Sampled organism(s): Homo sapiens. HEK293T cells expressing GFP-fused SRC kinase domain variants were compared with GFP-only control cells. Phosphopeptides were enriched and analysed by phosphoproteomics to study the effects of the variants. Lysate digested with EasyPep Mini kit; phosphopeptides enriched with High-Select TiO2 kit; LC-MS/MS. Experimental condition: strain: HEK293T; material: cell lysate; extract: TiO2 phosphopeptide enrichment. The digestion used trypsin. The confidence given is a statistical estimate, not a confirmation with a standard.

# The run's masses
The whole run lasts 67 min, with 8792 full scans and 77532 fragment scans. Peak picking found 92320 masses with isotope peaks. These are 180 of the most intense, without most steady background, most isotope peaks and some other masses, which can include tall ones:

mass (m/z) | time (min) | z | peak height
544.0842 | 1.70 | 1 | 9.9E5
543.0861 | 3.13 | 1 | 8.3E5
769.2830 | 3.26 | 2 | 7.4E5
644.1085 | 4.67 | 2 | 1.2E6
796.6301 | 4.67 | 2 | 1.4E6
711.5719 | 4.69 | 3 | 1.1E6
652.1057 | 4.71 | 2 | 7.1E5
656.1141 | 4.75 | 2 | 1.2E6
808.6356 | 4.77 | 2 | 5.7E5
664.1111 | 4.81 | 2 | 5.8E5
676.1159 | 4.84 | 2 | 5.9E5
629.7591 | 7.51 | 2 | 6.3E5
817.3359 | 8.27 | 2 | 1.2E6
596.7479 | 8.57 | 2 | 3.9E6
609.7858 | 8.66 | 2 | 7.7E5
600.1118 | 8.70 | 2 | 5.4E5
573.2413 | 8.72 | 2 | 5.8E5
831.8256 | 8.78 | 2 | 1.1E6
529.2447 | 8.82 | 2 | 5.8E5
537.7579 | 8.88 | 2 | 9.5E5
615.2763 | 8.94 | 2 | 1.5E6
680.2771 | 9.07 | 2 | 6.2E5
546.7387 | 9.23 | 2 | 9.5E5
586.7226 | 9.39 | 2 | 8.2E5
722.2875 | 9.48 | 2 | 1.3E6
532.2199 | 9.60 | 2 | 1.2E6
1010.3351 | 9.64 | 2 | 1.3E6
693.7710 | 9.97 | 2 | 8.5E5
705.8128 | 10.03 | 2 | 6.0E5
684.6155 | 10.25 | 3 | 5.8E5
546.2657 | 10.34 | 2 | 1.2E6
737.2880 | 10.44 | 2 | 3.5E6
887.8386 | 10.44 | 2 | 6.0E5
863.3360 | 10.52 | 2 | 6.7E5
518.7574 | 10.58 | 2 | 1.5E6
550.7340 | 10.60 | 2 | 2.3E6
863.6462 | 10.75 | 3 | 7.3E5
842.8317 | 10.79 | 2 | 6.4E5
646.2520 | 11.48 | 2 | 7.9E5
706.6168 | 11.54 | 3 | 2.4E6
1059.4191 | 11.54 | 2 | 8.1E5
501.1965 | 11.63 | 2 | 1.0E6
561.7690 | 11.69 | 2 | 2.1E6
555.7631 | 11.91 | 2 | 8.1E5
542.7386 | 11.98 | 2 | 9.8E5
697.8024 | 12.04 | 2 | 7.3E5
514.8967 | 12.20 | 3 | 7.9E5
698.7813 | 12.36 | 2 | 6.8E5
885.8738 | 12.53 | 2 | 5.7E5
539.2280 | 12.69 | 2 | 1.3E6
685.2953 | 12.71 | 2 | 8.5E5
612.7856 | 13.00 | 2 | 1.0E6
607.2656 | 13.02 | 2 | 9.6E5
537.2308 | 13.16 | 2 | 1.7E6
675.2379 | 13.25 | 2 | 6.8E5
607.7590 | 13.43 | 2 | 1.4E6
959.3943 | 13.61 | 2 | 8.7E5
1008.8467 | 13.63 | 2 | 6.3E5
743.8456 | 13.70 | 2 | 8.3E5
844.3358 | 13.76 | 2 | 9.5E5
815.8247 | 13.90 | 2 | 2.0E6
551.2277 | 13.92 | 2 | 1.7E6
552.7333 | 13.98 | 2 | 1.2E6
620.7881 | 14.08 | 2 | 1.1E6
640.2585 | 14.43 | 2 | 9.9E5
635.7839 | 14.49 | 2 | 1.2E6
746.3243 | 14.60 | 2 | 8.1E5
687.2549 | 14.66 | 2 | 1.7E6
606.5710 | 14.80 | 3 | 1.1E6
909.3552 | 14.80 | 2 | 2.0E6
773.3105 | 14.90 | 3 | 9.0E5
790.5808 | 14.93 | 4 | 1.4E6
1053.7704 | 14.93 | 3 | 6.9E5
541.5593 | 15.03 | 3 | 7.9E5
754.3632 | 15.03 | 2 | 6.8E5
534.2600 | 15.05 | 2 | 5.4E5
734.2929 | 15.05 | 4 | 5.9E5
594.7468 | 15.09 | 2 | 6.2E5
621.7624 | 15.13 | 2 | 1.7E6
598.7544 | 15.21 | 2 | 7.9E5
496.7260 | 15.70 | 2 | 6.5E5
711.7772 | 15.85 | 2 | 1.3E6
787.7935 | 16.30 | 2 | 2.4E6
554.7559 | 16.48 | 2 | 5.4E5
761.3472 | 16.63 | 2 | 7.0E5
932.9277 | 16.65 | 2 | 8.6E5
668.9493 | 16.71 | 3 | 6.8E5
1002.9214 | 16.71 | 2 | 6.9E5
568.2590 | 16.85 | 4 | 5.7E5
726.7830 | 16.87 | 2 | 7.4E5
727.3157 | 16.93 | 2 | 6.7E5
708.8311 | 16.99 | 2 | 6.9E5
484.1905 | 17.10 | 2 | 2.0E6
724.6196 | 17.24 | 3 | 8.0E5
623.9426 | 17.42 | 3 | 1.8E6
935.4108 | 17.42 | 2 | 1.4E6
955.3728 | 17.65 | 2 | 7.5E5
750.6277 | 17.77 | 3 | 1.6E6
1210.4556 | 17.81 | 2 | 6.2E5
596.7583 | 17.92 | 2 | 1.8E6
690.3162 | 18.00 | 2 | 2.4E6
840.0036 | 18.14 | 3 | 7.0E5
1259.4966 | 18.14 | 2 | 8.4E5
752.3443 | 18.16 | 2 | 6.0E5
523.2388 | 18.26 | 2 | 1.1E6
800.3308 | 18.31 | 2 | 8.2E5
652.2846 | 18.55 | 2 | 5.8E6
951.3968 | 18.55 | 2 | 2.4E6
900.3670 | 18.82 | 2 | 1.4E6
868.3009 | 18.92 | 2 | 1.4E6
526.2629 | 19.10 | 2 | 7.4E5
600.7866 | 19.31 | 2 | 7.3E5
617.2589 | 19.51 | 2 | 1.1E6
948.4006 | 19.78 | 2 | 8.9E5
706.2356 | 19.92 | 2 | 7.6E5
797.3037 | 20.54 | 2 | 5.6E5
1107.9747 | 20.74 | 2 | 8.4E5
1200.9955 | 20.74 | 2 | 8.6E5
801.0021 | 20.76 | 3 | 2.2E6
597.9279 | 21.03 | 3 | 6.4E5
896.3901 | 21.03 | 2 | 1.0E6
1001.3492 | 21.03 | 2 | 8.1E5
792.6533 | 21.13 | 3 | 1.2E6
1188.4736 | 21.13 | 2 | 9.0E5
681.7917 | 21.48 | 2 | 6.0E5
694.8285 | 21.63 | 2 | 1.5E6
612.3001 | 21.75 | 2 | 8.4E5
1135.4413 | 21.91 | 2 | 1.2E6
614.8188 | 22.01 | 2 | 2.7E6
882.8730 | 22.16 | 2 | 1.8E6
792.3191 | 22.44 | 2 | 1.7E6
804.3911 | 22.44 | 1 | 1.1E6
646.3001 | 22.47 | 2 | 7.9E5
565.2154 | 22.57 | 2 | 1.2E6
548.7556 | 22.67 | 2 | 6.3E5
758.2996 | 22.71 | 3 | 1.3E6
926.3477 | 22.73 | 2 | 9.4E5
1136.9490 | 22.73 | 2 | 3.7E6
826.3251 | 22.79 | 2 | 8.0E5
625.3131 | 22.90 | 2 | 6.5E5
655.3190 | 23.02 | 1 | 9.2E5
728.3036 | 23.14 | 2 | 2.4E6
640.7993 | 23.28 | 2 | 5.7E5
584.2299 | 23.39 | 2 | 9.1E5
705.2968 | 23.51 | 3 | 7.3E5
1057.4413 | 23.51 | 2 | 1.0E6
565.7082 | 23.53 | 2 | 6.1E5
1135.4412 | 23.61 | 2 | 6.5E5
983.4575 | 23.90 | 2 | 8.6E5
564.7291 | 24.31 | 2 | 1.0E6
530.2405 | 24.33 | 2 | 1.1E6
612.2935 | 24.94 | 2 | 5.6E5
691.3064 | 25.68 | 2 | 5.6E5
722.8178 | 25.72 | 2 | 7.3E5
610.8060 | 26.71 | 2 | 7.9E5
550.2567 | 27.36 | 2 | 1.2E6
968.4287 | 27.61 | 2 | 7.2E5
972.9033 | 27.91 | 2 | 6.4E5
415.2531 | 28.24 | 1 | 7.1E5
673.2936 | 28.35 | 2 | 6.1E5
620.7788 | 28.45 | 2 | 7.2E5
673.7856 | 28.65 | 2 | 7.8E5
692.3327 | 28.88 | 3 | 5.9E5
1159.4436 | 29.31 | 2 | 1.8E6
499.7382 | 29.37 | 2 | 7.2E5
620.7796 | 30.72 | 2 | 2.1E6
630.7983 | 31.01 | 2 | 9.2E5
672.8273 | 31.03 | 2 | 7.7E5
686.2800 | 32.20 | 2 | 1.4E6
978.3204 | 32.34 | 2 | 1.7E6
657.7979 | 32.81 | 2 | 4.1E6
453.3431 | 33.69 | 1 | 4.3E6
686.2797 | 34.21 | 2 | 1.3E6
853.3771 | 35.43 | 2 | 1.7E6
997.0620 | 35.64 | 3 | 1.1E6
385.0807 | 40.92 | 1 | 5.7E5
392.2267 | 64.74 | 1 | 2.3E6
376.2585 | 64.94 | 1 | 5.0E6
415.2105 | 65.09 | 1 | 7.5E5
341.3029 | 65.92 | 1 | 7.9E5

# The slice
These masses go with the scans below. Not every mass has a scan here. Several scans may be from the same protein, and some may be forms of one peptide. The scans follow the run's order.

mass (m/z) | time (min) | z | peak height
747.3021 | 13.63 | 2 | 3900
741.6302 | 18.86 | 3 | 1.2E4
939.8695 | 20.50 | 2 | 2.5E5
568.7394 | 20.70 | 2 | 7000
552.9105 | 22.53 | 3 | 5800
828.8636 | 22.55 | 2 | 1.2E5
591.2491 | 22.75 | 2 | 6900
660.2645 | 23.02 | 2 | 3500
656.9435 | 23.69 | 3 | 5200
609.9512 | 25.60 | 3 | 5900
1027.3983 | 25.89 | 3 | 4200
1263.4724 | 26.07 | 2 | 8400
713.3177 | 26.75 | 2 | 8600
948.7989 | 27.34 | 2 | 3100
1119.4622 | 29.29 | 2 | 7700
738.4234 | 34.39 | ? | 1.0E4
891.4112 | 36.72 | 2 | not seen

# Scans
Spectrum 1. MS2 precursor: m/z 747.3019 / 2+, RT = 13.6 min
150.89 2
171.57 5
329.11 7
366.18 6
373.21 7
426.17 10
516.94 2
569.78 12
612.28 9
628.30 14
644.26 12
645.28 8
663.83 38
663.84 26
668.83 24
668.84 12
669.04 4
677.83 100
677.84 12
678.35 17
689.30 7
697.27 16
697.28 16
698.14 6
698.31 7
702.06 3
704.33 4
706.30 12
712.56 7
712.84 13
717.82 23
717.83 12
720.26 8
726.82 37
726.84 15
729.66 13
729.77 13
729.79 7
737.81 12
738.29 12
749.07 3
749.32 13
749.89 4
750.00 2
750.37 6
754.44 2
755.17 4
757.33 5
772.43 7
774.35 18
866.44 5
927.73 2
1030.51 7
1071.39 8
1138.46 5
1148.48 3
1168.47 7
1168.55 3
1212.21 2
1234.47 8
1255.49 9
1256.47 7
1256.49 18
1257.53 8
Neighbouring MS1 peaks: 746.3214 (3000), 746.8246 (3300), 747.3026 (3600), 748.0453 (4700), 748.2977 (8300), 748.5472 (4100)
Candidates, best first:
- THSGVEYSEY[+79.9663]NK, 90%
Protein: Zinc finger protein 1 homolog (ZFP1, Q6P2D0)
Assigned peaks:
ion	m/z
parent-98^2	698.31
y5	720.26
parent-18^2	738.29
b7	774.35
y9	1168.47
y10	1255.49

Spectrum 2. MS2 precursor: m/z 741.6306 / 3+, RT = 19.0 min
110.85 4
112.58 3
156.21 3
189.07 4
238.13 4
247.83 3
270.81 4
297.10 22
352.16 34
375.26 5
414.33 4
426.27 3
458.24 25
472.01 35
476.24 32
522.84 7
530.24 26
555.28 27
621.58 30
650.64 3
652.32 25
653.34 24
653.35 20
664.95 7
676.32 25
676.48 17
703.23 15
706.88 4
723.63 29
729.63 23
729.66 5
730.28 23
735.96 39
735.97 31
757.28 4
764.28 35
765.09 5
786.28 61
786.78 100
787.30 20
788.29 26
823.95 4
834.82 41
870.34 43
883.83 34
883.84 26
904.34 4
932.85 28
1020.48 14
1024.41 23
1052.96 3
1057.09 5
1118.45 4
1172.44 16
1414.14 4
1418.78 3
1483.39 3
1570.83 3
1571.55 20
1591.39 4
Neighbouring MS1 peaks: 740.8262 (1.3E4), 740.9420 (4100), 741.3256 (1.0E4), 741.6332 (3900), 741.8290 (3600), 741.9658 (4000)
Candidates, best first:
- DHMNASAQGHS[+79.9663]PEEPPPPSSA, 40%
- DHMNAS[+79.9663]AQGHSPEEPPPPSSA, 15%
Same sequence; the site is what is uncertain.
Protein: BLOC-1-related complex subunit 8 (BORCS8, Q96FH0), if the peptide is right
Assigned peaks under the best match:
ion	m/z
y6	555.28
y7	652.32
parent-17^3	735.96
b14^2	786.28
b14^2 M+1	786.78
b11-98	1118.45
b14	1571.55

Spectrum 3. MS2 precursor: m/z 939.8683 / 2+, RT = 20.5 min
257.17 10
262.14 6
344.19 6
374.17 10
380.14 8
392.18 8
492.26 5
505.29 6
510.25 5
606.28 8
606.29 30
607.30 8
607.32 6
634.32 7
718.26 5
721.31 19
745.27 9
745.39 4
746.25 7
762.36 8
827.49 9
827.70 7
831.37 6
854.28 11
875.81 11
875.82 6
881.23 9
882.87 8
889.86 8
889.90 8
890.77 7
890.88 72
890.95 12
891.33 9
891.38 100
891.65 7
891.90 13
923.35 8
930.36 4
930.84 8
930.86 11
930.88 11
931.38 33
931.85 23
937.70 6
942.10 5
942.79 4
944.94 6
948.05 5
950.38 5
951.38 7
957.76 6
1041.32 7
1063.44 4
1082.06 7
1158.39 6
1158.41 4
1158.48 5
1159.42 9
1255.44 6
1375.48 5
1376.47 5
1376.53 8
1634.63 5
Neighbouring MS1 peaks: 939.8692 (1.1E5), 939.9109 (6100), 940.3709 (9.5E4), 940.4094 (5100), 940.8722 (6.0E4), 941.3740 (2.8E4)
Candidates, best first:
- KQSFDDNDS[+79.9663]EELEDK, 99%
Protein: Eukaryotic translation initiation factor 5B (EIF5B, O60841)
Assigned peaks:
ion	m/z
y2	262.14
b3	344.19
b5	606.29
b6	721.31
y6	762.36
y7-98	831.37
y14^2	875.82
parent-98^2	890.88
parent-98^2 M+1	891.38
parent-18^2	930.86
b8	950.38
y9	1158.41
y10-18	1255.44
b11	1375.48
b11 M+1	1376.47
b14-98	1634.63

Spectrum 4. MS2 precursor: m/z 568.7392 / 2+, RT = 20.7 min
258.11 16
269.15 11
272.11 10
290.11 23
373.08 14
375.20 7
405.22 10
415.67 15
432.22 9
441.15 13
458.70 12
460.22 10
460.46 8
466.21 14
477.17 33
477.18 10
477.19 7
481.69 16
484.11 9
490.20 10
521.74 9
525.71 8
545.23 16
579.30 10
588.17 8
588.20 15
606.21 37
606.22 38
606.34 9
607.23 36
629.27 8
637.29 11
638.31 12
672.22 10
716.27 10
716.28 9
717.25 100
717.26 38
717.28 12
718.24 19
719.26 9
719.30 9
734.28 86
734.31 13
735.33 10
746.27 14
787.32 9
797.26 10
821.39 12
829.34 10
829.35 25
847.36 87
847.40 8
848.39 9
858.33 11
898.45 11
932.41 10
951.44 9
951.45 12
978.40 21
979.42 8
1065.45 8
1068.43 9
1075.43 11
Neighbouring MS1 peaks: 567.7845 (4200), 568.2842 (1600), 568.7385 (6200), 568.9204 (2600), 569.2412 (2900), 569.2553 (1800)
Candidates, best first:
- ASMLQEY[+79.9663]SK, 99%
Protein: Zinc finger protein 281 (ZNF281, Q9Y2X9)
Assigned peaks:
ion	m/z
QE internal	258.11
b3-18	272.11
EY[+79.9663] internal	373.08
y6-17^2	415.67
SMLQ internal	460.22
y3	477.17
QEY[+79.9663]S internal	588.17
y4-18	588.20
y4	606.22
y5-18	716.27
y5-17	717.25
y5	734.28
y6-18	829.35
y6	847.36
y7	978.40

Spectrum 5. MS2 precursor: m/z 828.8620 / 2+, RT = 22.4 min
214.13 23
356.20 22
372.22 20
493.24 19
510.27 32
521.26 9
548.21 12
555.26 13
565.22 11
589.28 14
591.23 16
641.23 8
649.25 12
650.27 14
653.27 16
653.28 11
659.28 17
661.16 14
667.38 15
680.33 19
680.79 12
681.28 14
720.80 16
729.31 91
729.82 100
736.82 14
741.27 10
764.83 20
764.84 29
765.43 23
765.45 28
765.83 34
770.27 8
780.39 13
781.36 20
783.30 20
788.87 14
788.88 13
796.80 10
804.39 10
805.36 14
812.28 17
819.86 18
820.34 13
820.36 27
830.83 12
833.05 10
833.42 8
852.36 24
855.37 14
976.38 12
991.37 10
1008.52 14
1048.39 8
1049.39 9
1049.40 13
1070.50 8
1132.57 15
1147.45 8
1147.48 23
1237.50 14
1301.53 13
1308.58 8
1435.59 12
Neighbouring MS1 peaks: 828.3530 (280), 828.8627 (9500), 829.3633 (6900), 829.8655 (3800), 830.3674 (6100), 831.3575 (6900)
Candidates, best first:
- GAAPNVVY[+79.9663]TY[+79.9663]TGKR, 85%
Protein: Cleavage and polyadenylation specificity factor subunit 6 (CPSF6, Q16630)
Assigned peaks:
ion	m/z
b6-17	493.24
b6	510.27
y8-18^2	565.22
PNVVY[+79.9663] internal	653.27
y10^2	680.79
y11-17^2	720.80
y11^2	729.31
y11^2 M+1	729.82
y12^2	764.84
y6	805.36
parent-18^2	819.86
parent-17^2	820.36
b8	852.36
y7	1048.39
y8	1147.45

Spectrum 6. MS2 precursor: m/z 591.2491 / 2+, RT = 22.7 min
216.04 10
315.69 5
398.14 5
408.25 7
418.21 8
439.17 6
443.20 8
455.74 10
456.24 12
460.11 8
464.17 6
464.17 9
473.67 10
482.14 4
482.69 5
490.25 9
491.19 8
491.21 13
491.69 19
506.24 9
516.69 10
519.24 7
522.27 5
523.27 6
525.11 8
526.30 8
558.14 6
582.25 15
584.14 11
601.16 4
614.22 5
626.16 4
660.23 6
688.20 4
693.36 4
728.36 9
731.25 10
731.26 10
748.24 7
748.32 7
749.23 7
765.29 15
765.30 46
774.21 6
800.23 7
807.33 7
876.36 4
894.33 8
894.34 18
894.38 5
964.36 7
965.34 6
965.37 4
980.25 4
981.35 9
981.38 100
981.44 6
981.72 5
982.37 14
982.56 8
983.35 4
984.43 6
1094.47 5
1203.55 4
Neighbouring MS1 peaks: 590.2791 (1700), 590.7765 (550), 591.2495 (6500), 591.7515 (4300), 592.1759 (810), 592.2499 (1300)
Candidates, best first:
- SLSEY[+79.9663]NNFK, 99%
Protein: DNA-directed RNA polymerase II subunit RPB1 (POLR2A, P24928)
Assigned peaks:
ion	m/z
SEY[+79.9663] internal	460.11
y7^2	491.19
y4	522.27
parent-18^2	582.25
b5	660.23
y5	765.30
y6	894.34
y7	981.38
y8	1094.47

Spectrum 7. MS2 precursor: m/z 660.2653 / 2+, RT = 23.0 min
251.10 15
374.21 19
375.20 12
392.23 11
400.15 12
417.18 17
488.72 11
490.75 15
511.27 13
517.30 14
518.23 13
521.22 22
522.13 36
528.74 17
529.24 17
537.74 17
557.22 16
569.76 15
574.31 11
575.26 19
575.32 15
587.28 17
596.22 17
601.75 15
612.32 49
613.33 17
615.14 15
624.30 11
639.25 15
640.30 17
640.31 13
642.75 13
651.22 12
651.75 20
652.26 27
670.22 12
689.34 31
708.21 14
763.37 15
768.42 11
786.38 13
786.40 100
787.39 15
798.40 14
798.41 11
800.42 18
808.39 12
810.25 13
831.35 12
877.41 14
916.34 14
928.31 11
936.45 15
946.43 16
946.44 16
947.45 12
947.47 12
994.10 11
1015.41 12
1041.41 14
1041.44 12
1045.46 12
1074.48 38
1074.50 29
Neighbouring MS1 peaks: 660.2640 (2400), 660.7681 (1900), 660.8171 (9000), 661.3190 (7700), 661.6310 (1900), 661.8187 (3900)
Candidates, best first:
- DYY[+79.9663]WTHQAR, 99%
Protein: Histone-lysine N-methyltransferase NSD2 (NSD2, O96028)
Assigned peaks:
ion	m/z
a2	251.10
y3	374.21
y4	511.27
y7^2	521.22
b3	522.13
y5	612.32
parent-17^2	651.75
parent-17^2 M+1	652.26
b4	708.21
y6	798.40
b6-18	928.31
y7	1041.44
Probably mixed in: FVQC[+57.0215]PDGELQK (2+, m/z 660.82): b3 375.20, y4 517.30, y6 689.34, y7 786.40, y8 946.43, y9 1074.50

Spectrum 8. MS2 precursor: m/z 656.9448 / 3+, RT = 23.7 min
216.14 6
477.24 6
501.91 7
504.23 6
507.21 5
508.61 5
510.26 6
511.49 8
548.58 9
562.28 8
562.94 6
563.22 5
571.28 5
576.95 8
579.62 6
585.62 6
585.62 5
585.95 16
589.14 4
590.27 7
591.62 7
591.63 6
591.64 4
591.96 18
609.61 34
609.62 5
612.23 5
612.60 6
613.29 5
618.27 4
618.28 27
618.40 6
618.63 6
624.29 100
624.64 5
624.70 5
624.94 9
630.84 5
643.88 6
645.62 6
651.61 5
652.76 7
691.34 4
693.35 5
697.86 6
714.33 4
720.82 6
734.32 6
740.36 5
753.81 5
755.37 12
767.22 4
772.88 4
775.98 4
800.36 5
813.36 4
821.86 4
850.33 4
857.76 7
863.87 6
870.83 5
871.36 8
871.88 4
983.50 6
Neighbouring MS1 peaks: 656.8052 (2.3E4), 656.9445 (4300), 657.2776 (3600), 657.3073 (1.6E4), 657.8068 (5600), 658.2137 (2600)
Candidates, best first:
- DLDTS[+79.9663]DRKEDVLS[+79.9663]TSK, 20%
- DLDTS[+79.9663]DRKEDVLSTS[+79.9663]K, 15%
- DLDTSDRKEDVLS[+79.9663]TS[+79.9663]K, 10%
- DLDT[+79.9663]SDRKEDVLS[+79.9663]TSK, 10%
Same sequence; the site is what is uncertain.
Protein: RecQ-like DNA helicase BLM (BLM, P54132), if the peptide is right
Assigned peaks under the best match:
ion	m/z
y2-18	216.14
y10-17^2	613.29
parent-98^3	624.29
y6	714.33
b12^2	734.32
y12-18^2	753.81
y13^2	813.36
y14-98^2	821.86

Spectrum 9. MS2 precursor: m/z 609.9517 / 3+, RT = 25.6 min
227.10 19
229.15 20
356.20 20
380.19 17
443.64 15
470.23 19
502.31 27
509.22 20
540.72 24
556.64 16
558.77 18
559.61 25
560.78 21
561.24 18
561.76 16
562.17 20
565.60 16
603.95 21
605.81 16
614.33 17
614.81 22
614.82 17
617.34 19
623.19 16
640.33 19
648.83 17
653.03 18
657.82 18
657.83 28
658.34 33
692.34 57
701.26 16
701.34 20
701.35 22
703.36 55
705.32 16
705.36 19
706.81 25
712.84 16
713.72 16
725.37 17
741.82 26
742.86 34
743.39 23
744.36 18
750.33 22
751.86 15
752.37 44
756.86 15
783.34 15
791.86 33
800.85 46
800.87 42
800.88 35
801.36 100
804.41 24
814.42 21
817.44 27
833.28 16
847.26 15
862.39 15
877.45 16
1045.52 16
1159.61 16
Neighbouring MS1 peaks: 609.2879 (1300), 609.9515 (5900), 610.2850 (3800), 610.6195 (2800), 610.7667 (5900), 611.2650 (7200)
Candidates, best first:
- NLTSSS[+79.9663]LNDISDKPEK, 45%
- NLTSS[+79.9663]SLNDISDKPEK, 40%
Same sequence; the site is what is uncertain.
Protein: Electrogenic sodium bicarbonate cotransporter 1 (SLC4A4, Q9Y6R1)
Assigned peaks under the best match:
ion	m/z
parent-18^3	603.95
y12-98^2	657.83
y12-98^2 M+1	658.34
y13-98^2	701.35
y6	703.36
y12^2	706.81
y13-17^2	741.82
y13^2	750.33
y14-98^2	751.86
b7	783.34
y14-18^2	791.86
y14^2	800.87
y9	1045.52

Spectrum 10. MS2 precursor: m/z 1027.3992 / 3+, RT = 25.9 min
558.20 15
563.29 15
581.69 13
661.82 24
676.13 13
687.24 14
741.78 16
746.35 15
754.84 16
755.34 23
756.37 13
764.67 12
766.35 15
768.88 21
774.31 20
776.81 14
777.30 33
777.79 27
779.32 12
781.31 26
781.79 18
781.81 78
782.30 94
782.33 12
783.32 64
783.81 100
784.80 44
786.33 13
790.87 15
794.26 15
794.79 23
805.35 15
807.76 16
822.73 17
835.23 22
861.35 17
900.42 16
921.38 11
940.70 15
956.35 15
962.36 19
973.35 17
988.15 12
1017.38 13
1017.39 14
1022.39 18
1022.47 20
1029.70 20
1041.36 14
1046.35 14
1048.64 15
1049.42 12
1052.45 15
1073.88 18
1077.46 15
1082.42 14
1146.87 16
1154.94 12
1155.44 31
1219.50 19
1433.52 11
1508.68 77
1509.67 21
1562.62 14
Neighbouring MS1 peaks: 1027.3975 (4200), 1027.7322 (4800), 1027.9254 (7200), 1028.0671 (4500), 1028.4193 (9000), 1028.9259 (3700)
Candidates, best first:
- VVDY[+79.9663]SQFQESDDADEDY[+79.9663]GRDSGPPTK, 25%
- VVDY[+79.9663]SQFQESDDADEDYGRDS[+79.9663]GPPTK, 15%
- VVDYS[+79.9663]QFQESDDADEDY[+79.9663]GRDSGPPTK, 5%
- VVDY[+79.9663]SQFQESDDADEDYGRDSGPPT[+79.9663]K, 5%
Same sequence; the site is what is uncertain.
Protein: Nuclear ubiquitous casein and cyclin-dependent kinase substrate 1 (NUCKS1, Q9H1E3), if the peptide is right
Assigned peaks under the best match:
ion	m/z
y18^2	1017.38
y20^2	1154.94
y20^2 M+1	1155.44

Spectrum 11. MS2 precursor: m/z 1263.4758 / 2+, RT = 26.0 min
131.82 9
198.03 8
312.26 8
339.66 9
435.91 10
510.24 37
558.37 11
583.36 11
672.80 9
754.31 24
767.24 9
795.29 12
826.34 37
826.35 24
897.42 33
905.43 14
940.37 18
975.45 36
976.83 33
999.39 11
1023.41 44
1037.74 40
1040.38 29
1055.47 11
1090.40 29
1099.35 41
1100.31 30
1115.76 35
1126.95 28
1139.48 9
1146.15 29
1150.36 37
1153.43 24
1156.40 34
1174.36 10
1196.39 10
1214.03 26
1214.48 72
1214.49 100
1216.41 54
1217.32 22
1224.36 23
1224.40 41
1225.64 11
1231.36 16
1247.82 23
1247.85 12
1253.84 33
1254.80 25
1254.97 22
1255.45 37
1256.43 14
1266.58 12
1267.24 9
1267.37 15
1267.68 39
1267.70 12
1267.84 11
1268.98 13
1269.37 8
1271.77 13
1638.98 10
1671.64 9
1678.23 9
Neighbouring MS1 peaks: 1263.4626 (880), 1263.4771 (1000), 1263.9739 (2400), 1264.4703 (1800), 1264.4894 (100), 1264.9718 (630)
Candidates, best first:
- KVVDY[+79.9663]SQFQES[+79.9663]DDADEDYGR, 45%
- KVVDY[+79.9663]S[+79.9663]QFQESDDADEDYGR, 10%
Same sequence; the site is what is uncertain.
Protein: Nuclear ubiquitous casein and cyclin-dependent kinase substrate 1 (NUCKS1, Q9H1E3), if the peptide is right
Assigned peaks under the best match:
ion	m/z
y4	510.24
y6	754.31
y8	940.37
parent-98^2	1214.49
parent-17^2	1254.97

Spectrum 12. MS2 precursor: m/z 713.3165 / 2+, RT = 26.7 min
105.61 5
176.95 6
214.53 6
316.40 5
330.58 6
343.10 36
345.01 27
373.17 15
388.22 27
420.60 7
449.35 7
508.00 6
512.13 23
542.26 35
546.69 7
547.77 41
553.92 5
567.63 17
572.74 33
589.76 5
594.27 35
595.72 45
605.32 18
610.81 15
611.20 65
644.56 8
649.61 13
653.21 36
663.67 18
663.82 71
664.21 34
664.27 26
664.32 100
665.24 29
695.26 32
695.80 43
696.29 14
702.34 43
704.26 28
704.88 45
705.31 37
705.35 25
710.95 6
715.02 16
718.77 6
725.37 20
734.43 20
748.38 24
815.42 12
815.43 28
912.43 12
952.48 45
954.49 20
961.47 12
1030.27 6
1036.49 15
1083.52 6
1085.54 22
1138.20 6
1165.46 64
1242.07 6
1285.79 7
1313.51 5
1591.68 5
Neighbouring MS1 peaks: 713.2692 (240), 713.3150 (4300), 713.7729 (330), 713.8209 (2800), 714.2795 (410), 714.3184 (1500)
Candidates, best first:
- VY[+79.9663]MHLPQTDNK, 99%
Protein: DNA-directed RNA polymerase II subunit RPB1 (POLR2A, P24928)
Assigned peaks:
ion	m/z
b2	343.10
Y[+79.9663]MH internal	512.13
y9^2	542.26
b4	611.20
parent-98^2	664.32
y6	702.34
y7	815.43
y8	952.48
y9	1083.52
b9	1165.46

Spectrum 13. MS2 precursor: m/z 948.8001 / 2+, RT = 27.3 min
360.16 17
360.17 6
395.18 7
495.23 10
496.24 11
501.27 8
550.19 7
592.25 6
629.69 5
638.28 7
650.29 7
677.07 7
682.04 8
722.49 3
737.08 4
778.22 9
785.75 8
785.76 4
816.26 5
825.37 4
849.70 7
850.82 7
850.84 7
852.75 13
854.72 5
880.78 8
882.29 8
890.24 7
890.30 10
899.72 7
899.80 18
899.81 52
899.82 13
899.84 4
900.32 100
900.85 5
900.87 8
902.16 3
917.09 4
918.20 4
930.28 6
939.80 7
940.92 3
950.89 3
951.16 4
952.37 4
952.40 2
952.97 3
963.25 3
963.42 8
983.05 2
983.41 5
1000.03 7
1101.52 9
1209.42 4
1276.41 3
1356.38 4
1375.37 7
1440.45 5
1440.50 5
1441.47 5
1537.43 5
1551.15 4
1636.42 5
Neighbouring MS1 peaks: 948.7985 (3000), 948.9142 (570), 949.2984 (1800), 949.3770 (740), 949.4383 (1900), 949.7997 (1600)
Candidates, best first:
- VEMYS[+79.9663]GS[+79.9663]DDDDDFNK, 80%
- VEMY[+79.9663]SGS[+79.9663]DDDDDFNK, 10%
- VEMY[+79.9663]S[+79.9663]GSDDDDDFNK, 5%
Same sequence; the site is what is uncertain.
Protein: Eukaryotic translation initiation factor 5B (EIF5B, O60841)
Assigned peaks under the best match:
ion	m/z
b3	360.16
b5-98	592.25
y5	638.28
y13-98^2	785.76
b7-98	816.26
y14-18^2	890.24
parent-98^2	899.81
parent-98^2 M+1	900.32
parent-18^2	939.80
y11-98	1276.41
y11-18	1356.38
y12	1537.43
b13	1636.42

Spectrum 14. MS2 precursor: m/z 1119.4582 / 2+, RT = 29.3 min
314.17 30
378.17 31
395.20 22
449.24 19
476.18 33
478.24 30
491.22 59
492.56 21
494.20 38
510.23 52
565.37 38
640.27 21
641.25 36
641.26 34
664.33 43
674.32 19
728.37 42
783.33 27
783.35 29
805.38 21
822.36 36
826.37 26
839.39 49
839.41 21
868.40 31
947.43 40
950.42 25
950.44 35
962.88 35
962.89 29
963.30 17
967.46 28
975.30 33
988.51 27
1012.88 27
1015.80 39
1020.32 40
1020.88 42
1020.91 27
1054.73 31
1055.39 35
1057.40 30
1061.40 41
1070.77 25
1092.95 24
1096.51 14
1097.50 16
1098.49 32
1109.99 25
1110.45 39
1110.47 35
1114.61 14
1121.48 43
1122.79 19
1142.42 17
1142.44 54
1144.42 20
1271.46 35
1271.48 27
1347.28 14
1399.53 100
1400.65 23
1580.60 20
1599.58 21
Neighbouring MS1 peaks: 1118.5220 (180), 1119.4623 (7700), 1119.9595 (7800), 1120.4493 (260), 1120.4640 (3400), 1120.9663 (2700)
Candidates, best first:
- VVDYSQFQESDDADEDYGR, 90%
Protein: Nuclear ubiquitous casein and cyclin-dependent kinase substrate 1 (NUCKS1, Q9H1E3)
Assigned peaks:
ion	m/z
b3	314.17
VDY internal	378.17
y3	395.20
SQFQ internal	491.22
y4	510.23
b6-18	674.32
b7-17	822.36
b7	839.39
b8-17	950.42
y16^2	962.88
b8	967.46
y9	1055.39
y18-17^2	1061.40
b9	1096.51
parent-18^2	1110.45
y10	1142.42
y11	1271.46
y12	1399.53

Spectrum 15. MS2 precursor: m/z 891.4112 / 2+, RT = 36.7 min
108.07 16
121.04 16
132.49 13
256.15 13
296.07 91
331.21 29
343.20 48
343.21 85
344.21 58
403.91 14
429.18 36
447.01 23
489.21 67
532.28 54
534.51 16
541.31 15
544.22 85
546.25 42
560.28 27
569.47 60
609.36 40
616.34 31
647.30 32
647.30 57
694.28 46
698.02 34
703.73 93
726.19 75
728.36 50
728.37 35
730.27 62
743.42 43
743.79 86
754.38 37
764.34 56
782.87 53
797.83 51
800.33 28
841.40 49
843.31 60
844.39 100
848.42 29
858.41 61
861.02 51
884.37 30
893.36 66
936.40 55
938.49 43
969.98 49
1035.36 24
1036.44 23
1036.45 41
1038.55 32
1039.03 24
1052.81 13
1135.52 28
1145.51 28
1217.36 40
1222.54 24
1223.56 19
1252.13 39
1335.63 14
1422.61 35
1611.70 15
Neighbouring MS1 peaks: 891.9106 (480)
Candidates, best first:
- SMEVLSVT[+79.9663]DGGSPVPAR, 45%
- SMEVLSVTDGGS[+79.9663]PVPAR, 45%
Same sequence; the site is what is uncertain.
Protein: Serine/threonine-protein kinase BRSK2 (BRSK2, Q8IWQ3)
Assigned peaks under the best match:
ion	m/z
y3	343.21
b4-18	429.18
a5	532.28
b5	560.28
b6	647.30
b7-18	728.36
y10	1036.44
y11	1135.52
b12-98	1145.51
y12	1222.54
y13	1335.63

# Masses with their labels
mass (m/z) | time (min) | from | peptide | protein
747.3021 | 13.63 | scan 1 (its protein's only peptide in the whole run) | THSGVEYSEY[+79.9663]NK | ZFP1 (rests on one peptide)
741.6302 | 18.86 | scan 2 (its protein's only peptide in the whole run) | DHMNASAQGHS[+79.9663]PEEPPPPSSA (only a guess) | BORCS8, if the peptide is right (rests on one peptide)
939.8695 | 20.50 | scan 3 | KQSFDDNDS[+79.9663]EELEDK | EIF5B
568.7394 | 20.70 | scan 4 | ASMLQEY[+79.9663]SK | ZNF281
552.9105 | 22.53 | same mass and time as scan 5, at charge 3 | GAAPNVVY[+79.9663]TY[+79.9663]TGKR | CPSF6
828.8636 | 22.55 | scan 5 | GAAPNVVY[+79.9663]TY[+79.9663]TGKR | CPSF6
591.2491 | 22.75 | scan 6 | SLSEY[+79.9663]NNFK | POLR2A
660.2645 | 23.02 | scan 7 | DYY[+79.9663]WTHQAR | NSD2
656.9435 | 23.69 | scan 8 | DLDTS[+79.9663]DRKEDVLS[+79.9663]TSK (only a guess) | BLM, if the peptide is right
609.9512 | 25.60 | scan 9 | NLTSSS[+79.9663]LNDISDKPEK (site uncertain) | SLC4A4
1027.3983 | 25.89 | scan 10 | VVDY[+79.9663]SQFQESDDADEDY[+79.9663]GRDSGPPTK (only a guess) | NUCKS1, if the peptide is right
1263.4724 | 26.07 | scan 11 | KVVDY[+79.9663]SQFQES[+79.9663]DDADEDYGR (only a guess) | NUCKS1, if the peptide is right
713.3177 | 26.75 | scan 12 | VY[+79.9663]MHLPQTDNK | POLR2A
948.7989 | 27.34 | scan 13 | VEMYS[+79.9663]GS[+79.9663]DDDDDFNK (site uncertain) | EIF5B
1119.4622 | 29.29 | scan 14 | VVDYSQFQESDDADEDYGR | NUCKS1
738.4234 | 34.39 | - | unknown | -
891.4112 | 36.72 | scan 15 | SMEVLSVT[+79.9663]DGGSPVPAR (site uncertain) | BRSK2

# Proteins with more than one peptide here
- Scans 3 and 13: 2 peptides of Eukaryotic translation initiation factor 5B (EIF5B, O60841). These scans cover residues 105-119 and 131-145 of its 1220 residues.
- Scans 6 and 12: 2 peptides of DNA-directed RNA polymerase II subunit RPB1 (POLR2A, P24928). These scans cover residues 759-767 and 1307-1317 of its 1970 residues.